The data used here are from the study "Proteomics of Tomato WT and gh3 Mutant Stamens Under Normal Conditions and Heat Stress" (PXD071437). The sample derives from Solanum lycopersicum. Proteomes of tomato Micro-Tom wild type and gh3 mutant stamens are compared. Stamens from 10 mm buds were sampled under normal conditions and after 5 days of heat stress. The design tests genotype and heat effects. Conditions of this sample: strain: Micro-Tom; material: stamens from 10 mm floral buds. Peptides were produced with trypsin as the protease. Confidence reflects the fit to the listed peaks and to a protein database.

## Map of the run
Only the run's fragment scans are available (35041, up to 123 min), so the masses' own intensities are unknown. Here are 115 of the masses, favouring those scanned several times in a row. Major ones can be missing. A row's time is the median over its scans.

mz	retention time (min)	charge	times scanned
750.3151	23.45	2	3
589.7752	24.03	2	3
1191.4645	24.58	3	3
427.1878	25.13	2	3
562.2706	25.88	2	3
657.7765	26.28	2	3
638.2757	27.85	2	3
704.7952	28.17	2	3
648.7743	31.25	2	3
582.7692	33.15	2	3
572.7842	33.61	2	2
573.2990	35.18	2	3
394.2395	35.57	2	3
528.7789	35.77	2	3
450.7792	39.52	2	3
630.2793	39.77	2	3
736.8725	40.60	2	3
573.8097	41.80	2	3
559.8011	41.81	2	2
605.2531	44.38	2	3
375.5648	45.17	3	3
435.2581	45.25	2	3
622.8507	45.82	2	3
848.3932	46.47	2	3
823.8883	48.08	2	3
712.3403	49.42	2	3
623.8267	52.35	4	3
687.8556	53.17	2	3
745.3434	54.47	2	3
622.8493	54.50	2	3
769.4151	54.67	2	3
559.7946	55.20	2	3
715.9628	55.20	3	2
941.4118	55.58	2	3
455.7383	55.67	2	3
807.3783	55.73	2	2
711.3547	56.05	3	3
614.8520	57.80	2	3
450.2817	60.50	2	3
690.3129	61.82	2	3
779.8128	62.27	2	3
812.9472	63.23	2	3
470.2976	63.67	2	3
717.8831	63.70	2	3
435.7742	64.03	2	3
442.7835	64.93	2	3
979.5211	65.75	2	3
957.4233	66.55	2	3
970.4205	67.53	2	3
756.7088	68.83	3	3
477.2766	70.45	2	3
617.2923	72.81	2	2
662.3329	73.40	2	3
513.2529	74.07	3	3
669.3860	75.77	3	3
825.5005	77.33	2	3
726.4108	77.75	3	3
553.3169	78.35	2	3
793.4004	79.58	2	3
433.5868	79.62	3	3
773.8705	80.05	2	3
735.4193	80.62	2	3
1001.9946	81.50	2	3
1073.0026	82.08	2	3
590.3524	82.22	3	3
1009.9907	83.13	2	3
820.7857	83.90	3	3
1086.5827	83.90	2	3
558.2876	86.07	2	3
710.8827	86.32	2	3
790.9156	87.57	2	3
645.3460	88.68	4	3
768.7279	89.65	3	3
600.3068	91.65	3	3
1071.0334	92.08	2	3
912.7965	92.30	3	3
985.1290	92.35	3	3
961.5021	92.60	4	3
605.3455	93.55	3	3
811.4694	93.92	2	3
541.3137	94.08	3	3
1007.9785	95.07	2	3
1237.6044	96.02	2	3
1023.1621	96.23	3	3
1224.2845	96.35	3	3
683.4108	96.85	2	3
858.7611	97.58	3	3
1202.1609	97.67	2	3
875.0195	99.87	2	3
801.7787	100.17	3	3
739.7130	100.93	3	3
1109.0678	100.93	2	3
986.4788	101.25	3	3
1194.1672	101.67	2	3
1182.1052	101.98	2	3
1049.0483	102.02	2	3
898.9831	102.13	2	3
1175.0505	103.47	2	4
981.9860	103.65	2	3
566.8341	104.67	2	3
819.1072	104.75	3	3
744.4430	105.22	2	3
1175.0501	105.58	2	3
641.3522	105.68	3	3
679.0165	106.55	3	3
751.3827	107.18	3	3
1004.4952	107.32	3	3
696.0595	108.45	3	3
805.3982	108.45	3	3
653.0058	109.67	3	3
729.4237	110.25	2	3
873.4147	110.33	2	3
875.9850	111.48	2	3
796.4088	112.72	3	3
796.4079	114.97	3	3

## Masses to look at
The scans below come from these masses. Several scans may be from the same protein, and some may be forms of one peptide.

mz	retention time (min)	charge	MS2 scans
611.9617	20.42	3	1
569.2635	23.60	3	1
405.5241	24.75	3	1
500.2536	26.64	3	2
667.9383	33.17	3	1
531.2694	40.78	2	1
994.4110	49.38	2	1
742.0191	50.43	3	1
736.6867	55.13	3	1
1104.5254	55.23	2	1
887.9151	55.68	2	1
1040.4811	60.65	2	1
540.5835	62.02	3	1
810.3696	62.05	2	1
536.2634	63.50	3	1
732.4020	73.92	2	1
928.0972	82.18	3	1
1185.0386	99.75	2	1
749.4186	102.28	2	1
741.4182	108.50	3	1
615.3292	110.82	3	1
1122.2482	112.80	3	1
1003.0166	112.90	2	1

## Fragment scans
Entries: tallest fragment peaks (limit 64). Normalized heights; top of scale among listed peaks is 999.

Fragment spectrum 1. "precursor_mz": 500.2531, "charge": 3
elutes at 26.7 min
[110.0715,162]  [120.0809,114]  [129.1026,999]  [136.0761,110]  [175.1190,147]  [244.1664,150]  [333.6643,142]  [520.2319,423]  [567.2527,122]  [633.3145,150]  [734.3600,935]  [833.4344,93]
Putative IDs:
  KYEETSKISEER (good, 90%)
  VKEGDHVTIGQC[Carbamidomethyl]R (speculative, 5%)
Different peptides fit this precursor.
Peak labels (first sequence): 175.12 = y1 +R, 520.23 = y4 +SEE, 633.31 = y5 +I, 136.08 = imm(Y)

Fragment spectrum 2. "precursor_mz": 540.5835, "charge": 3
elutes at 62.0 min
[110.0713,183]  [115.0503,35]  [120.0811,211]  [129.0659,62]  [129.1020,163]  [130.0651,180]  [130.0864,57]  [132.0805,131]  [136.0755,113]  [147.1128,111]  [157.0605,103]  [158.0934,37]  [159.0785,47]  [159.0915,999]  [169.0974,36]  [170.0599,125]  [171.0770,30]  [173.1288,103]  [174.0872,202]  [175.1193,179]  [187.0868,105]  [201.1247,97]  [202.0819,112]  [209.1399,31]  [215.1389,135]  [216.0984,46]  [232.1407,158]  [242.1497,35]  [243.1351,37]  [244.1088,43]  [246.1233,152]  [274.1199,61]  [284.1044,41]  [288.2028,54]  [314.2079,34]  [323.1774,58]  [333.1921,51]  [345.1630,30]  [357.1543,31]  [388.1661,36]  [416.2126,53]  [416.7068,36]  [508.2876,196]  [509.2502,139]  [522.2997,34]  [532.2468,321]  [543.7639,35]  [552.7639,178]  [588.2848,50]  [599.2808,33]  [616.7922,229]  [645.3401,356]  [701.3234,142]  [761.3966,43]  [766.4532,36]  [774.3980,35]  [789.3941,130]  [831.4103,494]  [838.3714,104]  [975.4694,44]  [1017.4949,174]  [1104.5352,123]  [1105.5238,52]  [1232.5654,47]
Putative IDs:
  NSWGASWGEHGYLR (firm, 99%)
Peak labels: 175.12 = y1 +R, 288.20 = y2 +L, 508.29 = y4 +GY, 645.34 = y5 +H, 323.18 = y5^2, 774.40 = y6 +E, 831.41 = y7 +G, 416.21 = y7^2, 1017.49 = y8 +W, 509.25 = y8^2, 1104.54 = y9 +S, 552.76 = y9^2, 588.28 = y10^2 +A, 1232.57 = y11 +G, 616.79 = y11^2, 202.08 = b2 +NS, 388.17 = b3 +W, 158.09 = y1-NH3, 543.76 = y9-H2O^2, 701.32 = y12-NH3^2, 174.09 = a2, 129.07 = int GA, 159.08 = int AS, 216.10 = int GAS, 244.11 = int WG, 246.12 = int SW-CO, 274.12 = int SW, 110.07 = imm(H), 136.08 = imm(Y), 159.09 = imm(W)

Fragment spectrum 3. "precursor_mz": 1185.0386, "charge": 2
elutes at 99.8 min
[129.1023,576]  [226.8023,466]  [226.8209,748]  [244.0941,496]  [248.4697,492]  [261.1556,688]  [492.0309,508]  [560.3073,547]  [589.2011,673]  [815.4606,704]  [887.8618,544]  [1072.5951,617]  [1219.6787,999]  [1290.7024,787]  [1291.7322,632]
Putative IDs:
  DQGQC[Carbamidomethyl]GSC[Carbamidomethyl]WAFSAVAAIEAVNK (good, 90%)
Peak labels: 261.16 = y2 +NK, 560.31 = y5 +EAV, 815.46 = y8 +AAI, 1072.60 = y11 +SAV, 1219.68 = y12 +F, 1290.70 = y13 +A, 244.09 = b2 +DQ, 589.20 = b5 +GQC[Carbamidomethyl], 129.10 = y1-H2O

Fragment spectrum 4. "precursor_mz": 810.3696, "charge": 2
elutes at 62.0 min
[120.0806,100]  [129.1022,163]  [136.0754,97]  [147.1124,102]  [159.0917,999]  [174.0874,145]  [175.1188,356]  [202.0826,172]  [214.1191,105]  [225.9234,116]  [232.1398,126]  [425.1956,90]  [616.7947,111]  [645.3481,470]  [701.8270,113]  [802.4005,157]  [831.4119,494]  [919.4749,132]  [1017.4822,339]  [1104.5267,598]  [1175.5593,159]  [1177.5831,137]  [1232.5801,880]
Same neutral mass as scan 2, in a different charge state and at about the same time. Recurring here: that scan's b2, y1, y5, y7, y8, y9, y11 and y11^2.
Putative IDs:
  NSWGASWGEHGYLR (firm, 99%)
Peak labels: 175.12 = y1 +R, 645.35 = y5, 831.41 = y7 +GE, 1017.48 = y8 +W, 1104.53 = y9 +S, 1175.56 = y10 +A, 1232.58 = y11 +G, 616.79 = y11^2, 202.08 = b2 +NS, 174.09 = a2, 136.08 = imm(Y), 159.09 = imm(W)

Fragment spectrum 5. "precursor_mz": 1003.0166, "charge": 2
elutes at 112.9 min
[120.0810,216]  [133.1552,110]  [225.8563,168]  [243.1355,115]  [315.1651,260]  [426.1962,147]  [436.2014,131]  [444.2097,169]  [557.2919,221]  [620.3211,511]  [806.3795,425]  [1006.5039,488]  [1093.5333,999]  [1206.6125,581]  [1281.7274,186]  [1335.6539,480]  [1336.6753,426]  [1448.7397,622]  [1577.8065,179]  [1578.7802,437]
Putative IDs:
  ISNLELEISSLADAITC[Carbamidomethyl]R (firm, 99%)
Peak labels: 436.20 = y3 +TC[Carbamidomethyl]R, 620.32 = y5 +AI, 806.38 = y7 +AD, 1006.50 = y9 +SL, 1093.53 = y10 +S, 1206.61 = y11 +I, 1335.65 = y12 +E, 1448.74 = y13 +L, 1577.81 = y14 +E, 315.17 = b3 +ISN, 557.29 = b5 +LE, 243.14 = int LE, 444.21 = int SNLE

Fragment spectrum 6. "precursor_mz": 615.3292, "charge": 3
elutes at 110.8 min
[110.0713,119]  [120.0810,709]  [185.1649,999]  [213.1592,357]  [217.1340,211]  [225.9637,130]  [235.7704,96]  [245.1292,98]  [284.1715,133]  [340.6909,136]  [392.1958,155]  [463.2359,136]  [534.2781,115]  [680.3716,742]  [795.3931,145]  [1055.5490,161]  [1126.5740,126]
Putative IDs:
  LVNPFFAFLDPEVAHK (good, 90%)
Peak labels: 284.17 = y2 +HK, 680.37 = y6, 340.69 = y6^2, 795.39 = y7 +D, 1055.55 = y9 +FL, 1126.57 = y10 +A, 213.16 = b2 +LV, 185.16 = a2, 217.13 = int PF-CO, 245.13 = int PF, 392.20 = int PFF, 463.24 = int PFFA, 110.07 = imm(H), 120.08 = imm(F)

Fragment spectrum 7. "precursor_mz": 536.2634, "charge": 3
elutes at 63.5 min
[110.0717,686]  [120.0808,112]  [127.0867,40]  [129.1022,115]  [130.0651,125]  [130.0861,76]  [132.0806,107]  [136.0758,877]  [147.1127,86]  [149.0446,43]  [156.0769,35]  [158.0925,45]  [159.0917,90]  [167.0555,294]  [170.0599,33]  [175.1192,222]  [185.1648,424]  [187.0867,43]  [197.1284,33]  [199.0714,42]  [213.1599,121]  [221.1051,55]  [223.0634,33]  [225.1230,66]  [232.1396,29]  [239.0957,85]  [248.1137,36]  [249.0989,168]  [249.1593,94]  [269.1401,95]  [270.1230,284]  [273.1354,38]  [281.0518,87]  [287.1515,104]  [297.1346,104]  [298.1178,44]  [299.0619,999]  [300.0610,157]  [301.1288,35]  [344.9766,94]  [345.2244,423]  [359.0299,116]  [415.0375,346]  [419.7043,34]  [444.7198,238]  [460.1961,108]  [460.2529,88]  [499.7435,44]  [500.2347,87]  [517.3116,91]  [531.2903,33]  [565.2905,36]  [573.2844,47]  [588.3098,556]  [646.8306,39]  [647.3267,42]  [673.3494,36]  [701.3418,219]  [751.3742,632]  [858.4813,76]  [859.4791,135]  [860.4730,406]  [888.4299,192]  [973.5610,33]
Putative IDs:
  QWYLQHYGADIGR (firm, 99%)
Peak labels: 175.12 = y1 +R, 232.14 = y2 +G, 345.22 = y3 +I, 460.25 = y4 +D, 531.29 = y5 +A, 588.31 = y6 +G, 751.37 = y7 +Y, 888.43 = y8 +H, 444.72 = y8^2, 565.29 = y10^2 +LQ, 158.09 = y1-NH3, 499.74 = y9-H2O^2, 500.23 = y9-NH3^2, 297.13 = b2-H2O, 298.12 = b2-NH3, 460.20 = b3-H2O, 573.28 = b4-H2O, 701.34 = b5-H2O, 419.70 = b6-H2O^2, 287.15 = a2, 273.14 = int HY-CO, 301.13 = int HY, 110.07 = imm(H), 136.08 = imm(Y), 159.09 = imm(W)

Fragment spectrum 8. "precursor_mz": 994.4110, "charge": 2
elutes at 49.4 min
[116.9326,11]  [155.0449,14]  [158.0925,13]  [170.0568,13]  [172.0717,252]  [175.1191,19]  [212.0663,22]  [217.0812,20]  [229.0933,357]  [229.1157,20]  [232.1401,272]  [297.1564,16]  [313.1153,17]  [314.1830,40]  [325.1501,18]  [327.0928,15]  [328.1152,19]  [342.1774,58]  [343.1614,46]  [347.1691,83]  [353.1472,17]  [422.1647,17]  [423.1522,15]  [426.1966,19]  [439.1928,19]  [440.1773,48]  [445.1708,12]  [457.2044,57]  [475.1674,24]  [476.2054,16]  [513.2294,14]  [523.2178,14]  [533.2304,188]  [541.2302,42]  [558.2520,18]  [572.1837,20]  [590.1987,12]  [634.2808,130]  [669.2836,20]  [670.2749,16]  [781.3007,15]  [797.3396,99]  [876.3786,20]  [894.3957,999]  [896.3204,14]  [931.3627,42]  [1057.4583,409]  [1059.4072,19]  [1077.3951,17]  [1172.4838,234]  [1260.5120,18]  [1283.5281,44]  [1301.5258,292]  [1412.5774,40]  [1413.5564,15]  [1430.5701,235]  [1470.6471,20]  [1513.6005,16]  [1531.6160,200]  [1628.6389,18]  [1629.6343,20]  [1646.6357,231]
Putative IDs:
  NGGLDTEEDYPYTGEDGR (firm, 99%)
Peak labels: 175.12 = y1 +R, 232.14 = y2 +G, 347.17 = y3 +D, 476.21 = y4 +E, 533.23 = y5 +G, 634.28 = y6 +T, 797.34 = y7 +Y, 894.40 = y8 +P, 1057.46 = y9 +Y, 1172.48 = y10 +D, 1301.53 = y11 +E, 1430.57 = y12 +E, 1531.62 = y13 +T, 1646.64 = y14 +D, 172.07 = b2 +NG, 229.09 = b3 +G, 342.18 = b4 +L, 457.20 = b5 +D, 558.25 = b6 +T, 931.36 = b9 +EED, 158.09 = y1-NH3, 876.38 = y8-H2O, 1283.53 = y11-H2O, 1413.56 = y12-NH3, 1513.60 = y13-H2O, 1628.64 = y14-H2O, 155.04 = b2-NH3, 212.07 = b3-NH3, 325.15 = b4-NH3, 439.19 = b5-H2O, 440.18 = b5-NH3, 541.23 = b6-NH3, 669.28 = b7-H2O, 1077.40 = b10-NH3, 314.18 = a4, 217.08 = int DT, 343.16 = int GGLD, 475.17 = int DTEE, 1629.63 = y14-H2O M+1

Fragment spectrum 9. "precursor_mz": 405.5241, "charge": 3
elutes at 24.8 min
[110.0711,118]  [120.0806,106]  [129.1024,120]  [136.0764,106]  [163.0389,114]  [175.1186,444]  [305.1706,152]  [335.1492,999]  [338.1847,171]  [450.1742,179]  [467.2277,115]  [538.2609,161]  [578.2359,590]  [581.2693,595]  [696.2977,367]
Putative IDs:
  SIHEAVGADC[Carbamidomethyl]R (firm, 99%)
Peak labels: 175.12 = y1 +R, 335.15 = y2 +C[Carbamidomethyl], 450.17 = y3 +D, 578.24 = y5 +GA, 338.18 = b3 +SIH, 467.23 = b4 +E, 538.26 = b5 +A, 110.07 = imm(H)

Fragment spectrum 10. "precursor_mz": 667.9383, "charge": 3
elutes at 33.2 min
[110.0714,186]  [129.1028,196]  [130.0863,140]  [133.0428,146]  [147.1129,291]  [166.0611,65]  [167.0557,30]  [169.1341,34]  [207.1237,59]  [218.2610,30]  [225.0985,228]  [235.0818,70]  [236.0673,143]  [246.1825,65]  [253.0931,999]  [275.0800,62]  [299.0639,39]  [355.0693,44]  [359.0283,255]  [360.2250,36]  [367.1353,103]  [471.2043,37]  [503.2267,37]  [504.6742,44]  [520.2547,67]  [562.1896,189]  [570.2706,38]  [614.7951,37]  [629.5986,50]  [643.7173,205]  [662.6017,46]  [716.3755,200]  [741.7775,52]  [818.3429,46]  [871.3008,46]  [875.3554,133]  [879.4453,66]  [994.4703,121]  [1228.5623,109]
Putative IDs:
  DHNSC[Carbamidomethyl]C[Carbamidomethyl]PHDYPVC[Carbamidomethyl]NVK (firm, 99%)
Peak labels: 147.11 = y1 +K, 246.18 = y2 +V, 360.23 = y3 +N, 520.25 = y4 +C[Carbamidomethyl], 716.38 = y6 +PV, 879.45 = y7 +Y, 994.47 = y8 +D, 1228.56 = y10 +PH, 614.80 = y10^2, 818.34 = y13^2 +SC[Carbamidomethyl]C[Carbamidomethyl], 875.36 = y14^2 +N, 629.60 = y15^3 +H, 253.09 = b2 +DH, 367.14 = b3 +N, 504.67 = b8^2, 562.19 = b9^2 +D, 643.72 = b10^2 +Y, 741.78 = b12^2 +PV, 129.10 = y1-H2O, 130.09 = y1-NH3, 503.23 = y4-NH3, 235.08 = b2-H2O, 225.10 = a2, 275.08 = int C[Carbamidomethyl]N, 471.20 = int PVC[Carbamidomethyl]N, 570.27 = int PVC[Carbamidomethyl]NV, 110.07 = imm(H), 133.04 = imm(C(cam))

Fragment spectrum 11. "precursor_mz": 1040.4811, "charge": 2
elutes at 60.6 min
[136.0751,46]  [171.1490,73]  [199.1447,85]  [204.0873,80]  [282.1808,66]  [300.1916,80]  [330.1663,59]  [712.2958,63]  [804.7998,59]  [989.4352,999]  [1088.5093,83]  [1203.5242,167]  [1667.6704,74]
Putative IDs:
  VVTIDGYEDVPANDENAMK (good, 90%)
Peak labels: 989.44 = y9, 1088.51 = y10 +V, 1203.52 = y11 +D, 1667.67 = y15, 199.14 = b2 +VV, 300.19 = b3 +T, 282.18 = b3-H2O, 171.15 = a2, 330.17 = int TID, 136.08 = imm(Y)

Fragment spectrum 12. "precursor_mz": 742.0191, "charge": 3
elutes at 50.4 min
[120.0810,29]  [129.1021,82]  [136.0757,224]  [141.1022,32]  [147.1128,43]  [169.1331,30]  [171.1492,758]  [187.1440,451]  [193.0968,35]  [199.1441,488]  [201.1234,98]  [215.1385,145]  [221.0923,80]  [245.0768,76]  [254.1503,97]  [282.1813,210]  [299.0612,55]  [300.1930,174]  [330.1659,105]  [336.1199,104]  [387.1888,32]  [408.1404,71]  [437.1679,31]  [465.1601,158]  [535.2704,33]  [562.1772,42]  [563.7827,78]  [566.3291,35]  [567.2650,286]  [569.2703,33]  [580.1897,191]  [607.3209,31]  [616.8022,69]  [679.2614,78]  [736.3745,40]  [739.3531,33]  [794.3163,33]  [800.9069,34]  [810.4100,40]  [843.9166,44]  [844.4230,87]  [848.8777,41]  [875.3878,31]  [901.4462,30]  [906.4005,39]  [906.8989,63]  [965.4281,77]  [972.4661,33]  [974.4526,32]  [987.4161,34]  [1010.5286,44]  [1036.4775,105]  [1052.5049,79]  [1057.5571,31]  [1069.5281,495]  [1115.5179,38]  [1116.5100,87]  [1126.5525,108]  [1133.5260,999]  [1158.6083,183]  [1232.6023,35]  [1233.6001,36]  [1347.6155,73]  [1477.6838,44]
Against scan 11, the neutral mass is about 144.09 Da heavier. Recurring here: scan 11's b2 and b3. Shifted by that mass: that scan's y9 to 1133.53 (y10 here), y10 to 1232.60 (y11 here), y11 to 1347.62 (y12 here).
Putative IDs:
  VVTIDGYEDVPANDENAM[Oxidation]KK (firm, 99%)
Peak labels: 147.11 = y1 +K, 607.32 = y5, 736.37 = y6 +E, 965.43 = y8 +ND, 1036.48 = y9 +A, 1133.53 = y10 +P, 567.27 = y10^2, 1232.60 = y11 +V, 616.80 = y11^2, 1347.62 = y12 +D, 848.88 = y15^2 +GYE, 906.40 = y16^2 +D, 199.14 = b2 +VV, 300.19 = b3 +T, 129.10 = y1-H2O, 1069.53 = y10-CH4SO, 1115.52 = y10-H2O, 1116.51 = y10-NH3, 535.27 = y10-CH4SO^2, 282.18 = b3-H2O, 974.45 = b9-H2O, 171.15 = a2, 187.14 = int TI-CO, 193.10 = int GY-CO, 201.12 = int VT, 215.14 = int TI, 221.09 = int GY, 245.08 = int ED, 330.17 = int TID, 336.12 = int DGY, 387.19 = int TIDG, 408.14 = int YED, 465.16 = int DGYE, 136.08 = imm(Y), 906.90 = y16^2 M+1, 1233.60 = y11 M+1

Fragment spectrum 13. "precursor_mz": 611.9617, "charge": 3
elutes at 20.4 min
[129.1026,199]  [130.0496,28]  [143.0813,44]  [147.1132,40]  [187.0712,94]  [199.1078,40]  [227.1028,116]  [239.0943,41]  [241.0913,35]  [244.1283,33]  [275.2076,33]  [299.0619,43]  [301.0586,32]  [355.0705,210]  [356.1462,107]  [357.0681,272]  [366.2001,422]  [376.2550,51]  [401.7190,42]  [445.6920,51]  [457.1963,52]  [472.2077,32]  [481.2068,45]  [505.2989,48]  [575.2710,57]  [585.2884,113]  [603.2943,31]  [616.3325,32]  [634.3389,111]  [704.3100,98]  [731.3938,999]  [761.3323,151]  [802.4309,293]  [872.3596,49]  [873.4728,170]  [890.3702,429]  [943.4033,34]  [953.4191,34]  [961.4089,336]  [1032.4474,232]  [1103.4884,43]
Putative IDs:
  KDTTEEGEAAAPEETKK (firm, 99%)
Peak labels: 147.11 = y1 +K, 275.21 = y2 +K, 376.26 = y3 +T, 505.30 = y4 +E, 634.34 = y5 +E, 731.39 = y6 +P, 366.20 = y6^2, 802.43 = y7 +A, 401.72 = y7^2, 873.47 = y8 +A, 244.13 = b2 +KD, 575.27 = b5 +TTE, 704.31 = b6 +E, 761.33 = b7 +G, 890.37 = b8 +E, 445.69 = b8^2, 961.41 = b9 +A, 481.21 = b9^2, 1032.45 = b10 +A, 1103.49 = b11 +A, 129.10 = y1-H2O, 616.33 = y5-H2O, 227.10 = b2-NH3, 872.36 = b8-H2O, 943.40 = b9-H2O, 472.21 = b9-H2O^2, 143.08 = int AA, 187.07 = int EG, 356.15 = int PEE, 457.20 = int PEET, 585.29 = int PEETK

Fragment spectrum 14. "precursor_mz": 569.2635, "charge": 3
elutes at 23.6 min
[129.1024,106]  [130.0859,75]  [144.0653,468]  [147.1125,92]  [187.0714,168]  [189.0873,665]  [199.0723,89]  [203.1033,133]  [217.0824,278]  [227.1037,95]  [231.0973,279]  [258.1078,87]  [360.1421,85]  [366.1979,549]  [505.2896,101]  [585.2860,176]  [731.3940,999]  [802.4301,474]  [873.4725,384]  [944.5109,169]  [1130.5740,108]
Relative to scan 13, the neutral mass is about 128.09 Da lighter. Recurring here: that scan's y1, y4, y6, y6^2, y7 and y8.
Putative IDs:
  DTTEEGEAAAPEETKK (firm, 99%)
Peak labels: 147.11 = y1 +K, 505.29 = y4 +ETK, 731.39 = y6 +PE, 366.20 = y6^2, 802.43 = y7 +A, 873.47 = y8 +A, 944.51 = y9 +A, 1130.57 = y11 +GE, 217.08 = b2 +DT, 129.10 = y1-H2O, 130.09 = y1-NH3, 199.07 = b2-H2O, 189.09 = a2, 187.07 = int EG, 203.10 = int TT, 227.10 = int PE, 231.10 = int TE, 258.11 = int GEA, 360.14 = int TEE, 585.29 = int PEETK

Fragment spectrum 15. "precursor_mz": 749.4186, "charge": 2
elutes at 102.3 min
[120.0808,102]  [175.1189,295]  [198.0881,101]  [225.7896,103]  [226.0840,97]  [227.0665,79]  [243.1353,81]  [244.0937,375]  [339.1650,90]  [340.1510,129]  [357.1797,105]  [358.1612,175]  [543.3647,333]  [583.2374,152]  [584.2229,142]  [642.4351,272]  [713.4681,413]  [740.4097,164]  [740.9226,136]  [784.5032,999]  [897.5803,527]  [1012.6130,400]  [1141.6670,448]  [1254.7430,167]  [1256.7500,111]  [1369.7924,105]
Putative IDs:
  QDLEDIAAVALALR (firm, 99%)
Peak labels: 175.12 = y1 +R, 543.36 = y5, 642.44 = y6 +V, 713.47 = y7 +A, 784.50 = y8 +A, 897.58 = y9 +I, 1012.61 = y10 +D, 1141.67 = y11 +E, 1254.74 = y12 +L, 1369.79 = y13 +D, 244.09 = b2 +QD, 357.18 = b3 +L, 226.08 = b2-H2O, 227.07 = b2-NH3, 339.17 = b3-H2O, 340.15 = b3-NH3, 583.24 = b5-H2O, 584.22 = b5-NH3, 740.41 = precursor-H2O^2, 243.14 = int LE, 358.16 = int DLE

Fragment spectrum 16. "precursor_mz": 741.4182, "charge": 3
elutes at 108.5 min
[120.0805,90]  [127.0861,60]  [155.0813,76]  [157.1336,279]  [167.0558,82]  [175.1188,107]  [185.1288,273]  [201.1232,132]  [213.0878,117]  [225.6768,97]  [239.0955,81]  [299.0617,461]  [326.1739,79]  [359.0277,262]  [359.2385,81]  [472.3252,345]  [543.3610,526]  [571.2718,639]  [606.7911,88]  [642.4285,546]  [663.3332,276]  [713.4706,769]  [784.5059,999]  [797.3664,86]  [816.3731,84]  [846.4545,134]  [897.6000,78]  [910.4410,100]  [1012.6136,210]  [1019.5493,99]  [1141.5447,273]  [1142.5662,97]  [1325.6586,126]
Against scan 15, this peptide measures about 724.41 Da heavier. Recurring here: scan 15's y1, y5, y6, y7, y8 and y10.
Putative IDs:
  IAPDLSKQDLEDIAAVALALR (firm, 99%)
Peak labels: 175.12 = y1 +R, 359.24 = y3 +AL, 472.33 = y4 +L, 543.36 = y5 +A, 642.43 = y6 +V, 713.47 = y7 +A, 784.51 = y8 +A, 1012.61 = y10 +DI, 185.13 = b2 +IA, 1325.66 = b12, 663.33 = b12^2, 157.13 = a2, 201.12 = int LS, 213.09 = int PD, 326.17 = int PDL

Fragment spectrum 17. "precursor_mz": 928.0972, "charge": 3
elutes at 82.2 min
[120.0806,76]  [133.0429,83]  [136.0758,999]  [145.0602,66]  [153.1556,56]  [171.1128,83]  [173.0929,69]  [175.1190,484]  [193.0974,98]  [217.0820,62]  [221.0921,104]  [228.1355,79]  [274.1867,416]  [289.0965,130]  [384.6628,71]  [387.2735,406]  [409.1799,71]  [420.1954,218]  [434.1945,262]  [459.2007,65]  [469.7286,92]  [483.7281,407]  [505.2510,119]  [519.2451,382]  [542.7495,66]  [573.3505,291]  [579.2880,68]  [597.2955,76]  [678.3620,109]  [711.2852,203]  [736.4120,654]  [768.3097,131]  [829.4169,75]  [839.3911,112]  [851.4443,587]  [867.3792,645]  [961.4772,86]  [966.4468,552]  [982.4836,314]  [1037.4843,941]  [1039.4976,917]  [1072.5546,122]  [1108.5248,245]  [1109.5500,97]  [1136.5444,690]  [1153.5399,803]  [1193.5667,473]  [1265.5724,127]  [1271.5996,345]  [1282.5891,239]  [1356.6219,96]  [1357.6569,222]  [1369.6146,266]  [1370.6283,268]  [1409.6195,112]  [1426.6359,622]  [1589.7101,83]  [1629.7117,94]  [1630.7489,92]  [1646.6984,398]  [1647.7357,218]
Putative IDs:
  C[Carbamidomethyl]GAAVDHGVVAVGYGSENGMDYWIVR (firm, 99%)
Peak labels: 175.12 = y1 +R, 274.19 = y2 +V, 387.27 = y3 +I, 573.35 = y4 +W, 736.41 = y5 +Y, 851.44 = y6 +D, 982.48 = y7 +M, 1039.50 = y8 +G, 1153.54 = y9 +N, 1282.59 = y10 +E, 1369.61 = y11 +S, 1426.64 = y12 +G, 1589.71 = y13 +Y, 1646.70 = y14 +G, 289.10 = b3 +C[Carbamidomethyl]GA, 459.20 = b5 +AV, 711.29 = b7 +DH, 768.31 = b8 +G, 384.66 = b8^2, 867.38 = b9 +V, 434.19 = b9^2, 966.45 = b10 +V, 483.73 = b10^2, 1037.48 = b11 +A, 519.25 = b11^2, 1136.54 = b12 +V, 1193.57 = b13 +G, 597.30 = b13^2, 1356.62 = b14 +Y, 1629.71 = b17 +GSE, 1265.57 = y10-NH3, 1409.62 = y12-NH3, 133.04 = a1, 145.06 = int GS, 171.11 = int AV, 193.10 = int GY-CO, 217.08 = int SE, 221.09 = int GY, 228.14 = int AVG, 409.18 = int VDHG, 136.08 = imm(Y), 1370.63 = y11 M+1

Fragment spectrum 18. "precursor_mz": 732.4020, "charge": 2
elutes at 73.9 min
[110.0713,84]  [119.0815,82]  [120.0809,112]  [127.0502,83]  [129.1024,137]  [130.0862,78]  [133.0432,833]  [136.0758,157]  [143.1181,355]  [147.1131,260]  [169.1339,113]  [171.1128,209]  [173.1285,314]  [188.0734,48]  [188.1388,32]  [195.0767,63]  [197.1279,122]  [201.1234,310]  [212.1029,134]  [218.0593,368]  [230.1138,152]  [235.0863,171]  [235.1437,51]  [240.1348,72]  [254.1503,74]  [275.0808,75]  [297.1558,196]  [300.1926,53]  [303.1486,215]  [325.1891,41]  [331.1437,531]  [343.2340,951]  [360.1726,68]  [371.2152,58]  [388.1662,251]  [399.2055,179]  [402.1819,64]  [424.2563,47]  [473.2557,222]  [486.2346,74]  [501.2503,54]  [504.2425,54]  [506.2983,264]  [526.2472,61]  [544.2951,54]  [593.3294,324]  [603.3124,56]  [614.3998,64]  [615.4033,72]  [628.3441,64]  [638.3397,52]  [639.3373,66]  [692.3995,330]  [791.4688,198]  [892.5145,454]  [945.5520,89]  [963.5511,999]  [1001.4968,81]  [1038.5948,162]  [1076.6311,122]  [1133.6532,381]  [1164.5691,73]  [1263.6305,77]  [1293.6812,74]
Putative IDs:
  GLC[Carbamidomethyl]GIATVVSYPVK (firm, 99%)
Peak labels: 147.11 = y1 +K, 343.23 = y3 +PV, 506.30 = y4 +Y, 593.33 = y5 +S, 692.40 = y6 +V, 791.47 = y7 +V, 892.51 = y8 +T, 963.55 = y9 +A, 1076.63 = y10 +I, 1133.65 = y11 +G, 1293.68 = y12 +C[Carbamidomethyl], 171.11 = b2 +GL, 331.14 = b3 +C[Carbamidomethyl], 388.17 = b4 +G, 501.25 = b5 +I, 129.10 = y1-H2O, 130.09 = y1-NH3, 638.34 = y12-H2O^2, 143.12 = a2, 303.15 = a3, 360.17 = a4, 473.26 = a5, 169.13 = int PV-CO, 197.13 = int PV, 218.06 = int C[Carbamidomethyl]G, 402.18 = int C[Carbamidomethyl]GIA, 133.04 = imm(C(cam)), 136.08 = imm(Y)
Probable co-eluting peptide: TVVYSQFLESYK [z=2] - 201.12 = b2, 300.19 = b3, 526.25 = y4, 639.34 = y5, 1001.50 = y8, 1263.63 = y10

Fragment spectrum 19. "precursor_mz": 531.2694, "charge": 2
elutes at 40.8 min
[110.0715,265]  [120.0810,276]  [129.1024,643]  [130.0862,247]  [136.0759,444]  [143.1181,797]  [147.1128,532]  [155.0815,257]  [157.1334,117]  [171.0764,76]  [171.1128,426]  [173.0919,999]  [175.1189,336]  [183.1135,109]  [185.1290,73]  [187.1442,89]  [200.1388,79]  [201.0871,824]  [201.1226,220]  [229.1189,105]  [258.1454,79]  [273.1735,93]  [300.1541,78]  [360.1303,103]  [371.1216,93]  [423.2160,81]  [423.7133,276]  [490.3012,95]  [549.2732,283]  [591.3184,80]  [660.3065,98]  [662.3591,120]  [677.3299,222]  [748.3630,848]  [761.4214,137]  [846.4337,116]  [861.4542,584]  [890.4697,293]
Putative IDs:
  AELAQC[Carbamidomethyl]LEK (firm, 98%)
Peak labels: 147.11 = y1 +K, 549.27 = y4 +C[Carbamidomethyl]LE, 677.33 = y5 +Q, 748.36 = y6 +A, 861.45 = y7 +L, 201.09 = b2 +AE, 129.10 = y1-H2O, 130.09 = y1-NH3, 258.15 = y2-H2O, 660.31 = y5-NH3, 173.09 = a2, 157.13 = int LA-CO, 185.13 = int LA

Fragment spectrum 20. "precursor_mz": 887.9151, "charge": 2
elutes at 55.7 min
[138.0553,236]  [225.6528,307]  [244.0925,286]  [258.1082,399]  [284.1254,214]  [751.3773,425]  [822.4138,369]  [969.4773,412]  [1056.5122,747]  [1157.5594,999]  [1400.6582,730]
Putative IDs:
  TSSVNETSFASQFQNK (good, 90%)
Peak labels: 751.38 = y6, 822.41 = y7 +A, 969.48 = y8 +F, 1056.51 = y9 +S, 1157.56 = y10 +T, 1400.66 = y12 +NE, 258.11 = b3-H2O, 244.09 = int NE

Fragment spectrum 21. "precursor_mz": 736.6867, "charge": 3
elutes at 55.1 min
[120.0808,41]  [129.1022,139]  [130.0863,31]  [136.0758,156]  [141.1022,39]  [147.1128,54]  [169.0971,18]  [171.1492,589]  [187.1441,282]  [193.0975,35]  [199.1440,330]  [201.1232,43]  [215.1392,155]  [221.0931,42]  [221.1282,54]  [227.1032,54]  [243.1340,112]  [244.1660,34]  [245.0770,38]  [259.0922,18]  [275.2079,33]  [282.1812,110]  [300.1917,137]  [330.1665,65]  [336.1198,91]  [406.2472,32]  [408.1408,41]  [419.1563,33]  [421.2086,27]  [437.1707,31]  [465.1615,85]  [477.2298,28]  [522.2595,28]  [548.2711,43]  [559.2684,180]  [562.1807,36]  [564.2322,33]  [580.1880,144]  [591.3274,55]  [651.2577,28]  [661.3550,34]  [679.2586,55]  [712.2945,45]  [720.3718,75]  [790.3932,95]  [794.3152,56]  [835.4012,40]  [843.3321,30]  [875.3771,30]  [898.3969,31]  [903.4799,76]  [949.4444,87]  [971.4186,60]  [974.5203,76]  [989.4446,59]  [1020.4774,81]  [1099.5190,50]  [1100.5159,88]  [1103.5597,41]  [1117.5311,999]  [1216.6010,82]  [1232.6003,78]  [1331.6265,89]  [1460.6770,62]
Against scan 12, this peptide measures about 16.00 Da lighter. The peaks in common include that scan's b2, b3 and y1. Moved by the same mass: that scan's y5 to 591.33, y6 to 720.37, y8 to 949.44, y9 to 1020.48, y10 to 1117.53.
Putative IDs:
  VVTIDGYEDVPANDENAMKK (firm, 99%)
Peak labels: 147.11 = y1 +K, 275.21 = y2 +K, 406.25 = y3 +M, 591.33 = y5 +NA, 720.37 = y6 +E, 835.40 = y7 +D, 949.44 = y8 +N, 1020.48 = y9 +A, 1117.53 = y10 +P, 559.27 = y10^2, 1216.60 = y11 +V, 1331.63 = y12 +D, 1460.68 = y13 +E, 898.40 = y16^2 +DGY, 199.14 = b2 +VV, 300.19 = b3 +T, 129.10 = y1-H2O, 130.09 = y1-NH3, 1099.52 = y10-H2O, 282.18 = b3-H2O, 171.15 = a2, 141.10 = int PA-CO, 169.10 = int PA, 187.14 = int TI-CO, 193.10 = int GY-CO, 201.12 = int VT, 215.14 = int TI, 221.09 = int GY, 245.08 = int ED, 330.17 = int TID, 336.12 = int DGY, 408.14 = int YED, 465.16 = int DGYE, 136.08 = imm(Y)

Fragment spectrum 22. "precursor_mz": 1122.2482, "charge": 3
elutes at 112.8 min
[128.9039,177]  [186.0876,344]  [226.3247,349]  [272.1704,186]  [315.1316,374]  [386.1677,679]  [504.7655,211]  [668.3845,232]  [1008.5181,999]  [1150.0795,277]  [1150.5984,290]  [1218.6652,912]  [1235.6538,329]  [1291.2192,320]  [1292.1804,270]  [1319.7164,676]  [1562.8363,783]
Putative IDs:
  NAEAVEGLLGLGFGFVEVGSVTPIPQDGNPKPR (good, 90%)
Peak labels: 272.17 = y2 +PR, 668.38 = y6, 1008.52 = y9 +PQD, 504.77 = y9^2, 1218.67 = y11 +PI, 1319.72 = y12 +T, 1562.84 = y15 +GSV, 186.09 = b2 +NA, 315.13 = b3 +E, 386.17 = b4 +A

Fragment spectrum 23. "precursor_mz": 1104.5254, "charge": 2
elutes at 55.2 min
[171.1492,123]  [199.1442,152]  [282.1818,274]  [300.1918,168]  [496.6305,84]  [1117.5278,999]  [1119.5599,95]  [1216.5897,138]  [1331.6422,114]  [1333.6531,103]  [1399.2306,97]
Same neutral mass as scan 21, at another charge and at about the same time. The peaks in common include scan 21's b2, b3, y10, y11 and y12.
Putative IDs:
  VVTIDGYEDVPANDENAMKK (good, 90%)
Peak labels: 1117.53 = y10, 1216.59 = y11 +V, 1331.64 = y12 +D, 199.14 = b2 +VV, 300.19 = b3 +T, 282.18 = b3-H2O, 171.15 = a2

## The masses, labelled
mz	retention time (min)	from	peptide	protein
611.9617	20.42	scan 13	KDTTEEGEAAAPEETKK	40S ribosomal protein S8 (A0A3Q7IY72)
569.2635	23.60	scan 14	DTTEEGEAAAPEETKK	40S ribosomal protein S8 (A0A3Q7IY72)
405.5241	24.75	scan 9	SIHEAVGADC[Carbamidomethyl]R	Dihydroorotate dehydrogenase (quinone), mitochondrial (A0A3Q7E9S8)
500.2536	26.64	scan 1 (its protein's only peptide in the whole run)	KYEETSKISEER	Myosin motor domain-containing protein (A0A3Q7I9J2) (rests on one peptide)
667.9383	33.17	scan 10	DHNSC[Carbamidomethyl]C[Carbamidomethyl]PHDYPVC[Carbamidomethyl]NVK	Actinidain (A0A3Q7G8Y1)
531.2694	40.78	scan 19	AELAQC[Carbamidomethyl]LEK	Dihydroorotate dehydrogenase (quinone), mitochondrial (A0A3Q7E9S8)
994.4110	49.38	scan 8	NGGLDTEEDYPYTGEDGR	Actinidain (A0A3Q7G8Y1)
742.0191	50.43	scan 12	VVTIDGYEDVPANDENAM[Oxidation]KK	Actinidain (A0A3Q7G8Y1)
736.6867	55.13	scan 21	VVTIDGYEDVPANDENAMKK	Actinidain (A0A3Q7G8Y1)
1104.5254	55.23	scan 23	VVTIDGYEDVPANDENAMKK	Actinidain (A0A3Q7G8Y1)
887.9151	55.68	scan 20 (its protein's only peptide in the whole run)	TSSVNETSFASQFQNK	J domain-containing protein (A0A3Q7H1D4) (rests on one peptide)
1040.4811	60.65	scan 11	VVTIDGYEDVPANDENAMK	Actinidain (A0A3Q7G8Y1)
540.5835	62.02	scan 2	NSWGASWGEHGYLR	Actinidain (A0A3Q7G8Y1)
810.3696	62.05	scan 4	NSWGASWGEHGYLR	Actinidain (A0A3Q7G8Y1)
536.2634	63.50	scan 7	QWYLQHYGADIGR	40S ribosomal protein S8 (A0A3Q7IY72)
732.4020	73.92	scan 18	GLC[Carbamidomethyl]GIATVVSYPVK	Actinidain (A0A3Q7G8Y1)
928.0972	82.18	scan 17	C[Carbamidomethyl]GAAVDHGVVAVGYGSENGMDYWIVR	Actinidain (A0A3Q7G8Y1)
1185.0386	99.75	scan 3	DQGQC[Carbamidomethyl]GSC[Carbamidomethyl]WAFSAVAAIEAVNK	Actinidain (A0A3Q7G8Y1)
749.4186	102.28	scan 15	QDLEDIAAVALALR	Dihydroorotate dehydrogenase (quinone), mitochondrial (A0A3Q7E9S8)
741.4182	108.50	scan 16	IAPDLSKQDLEDIAAVALALR	Dihydroorotate dehydrogenase (quinone), mitochondrial (A0A3Q7E9S8)
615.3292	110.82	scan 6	LVNPFFAFLDPEVAHK	Dihydroorotate dehydrogenase (quinone), mitochondrial (A0A3Q7E9S8)
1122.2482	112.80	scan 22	NAEAVEGLLGLGFGFVEVGSVTPIPQDGNPKPR	Dihydroorotate dehydrogenase (quinone), mitochondrial (A0A3Q7E9S8)
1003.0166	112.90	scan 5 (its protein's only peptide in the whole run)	ISNLELEISSLADAITC[Carbamidomethyl]R	EKC/KEOPS complex subunit TPRKB (A0A3Q7ESH7) (rests on one peptide)

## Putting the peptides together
- Scans 2, 3, 4, 8, 10, 11, 12, 17, 18, 21 and 23: 8 peptides of Actinidain (LOC101246709, A0A3Q7G8Y1). These scans cover residues 160-181, 221-238, 248-267, 297-336, 346-359 and 419-434 of its 472 residues.
- Scans 6, 9, 15, 16, 19 and 22: 6 peptides of Dihydroorotate dehydrogenase (quinone), mitochondrial (LOC101268785, A0A3Q7E9S8). These scans cover residues 85-100, 144-176, 317-337, 434-442 and 447-457 of its 457 residues.
- Scans 7, 13 and 14: 3 peptides of 40S ribosomal protein S8 (LOC101264059, A0A3Q7IY72). These scans cover residues 112-124 and 132-148 of its 222 residues.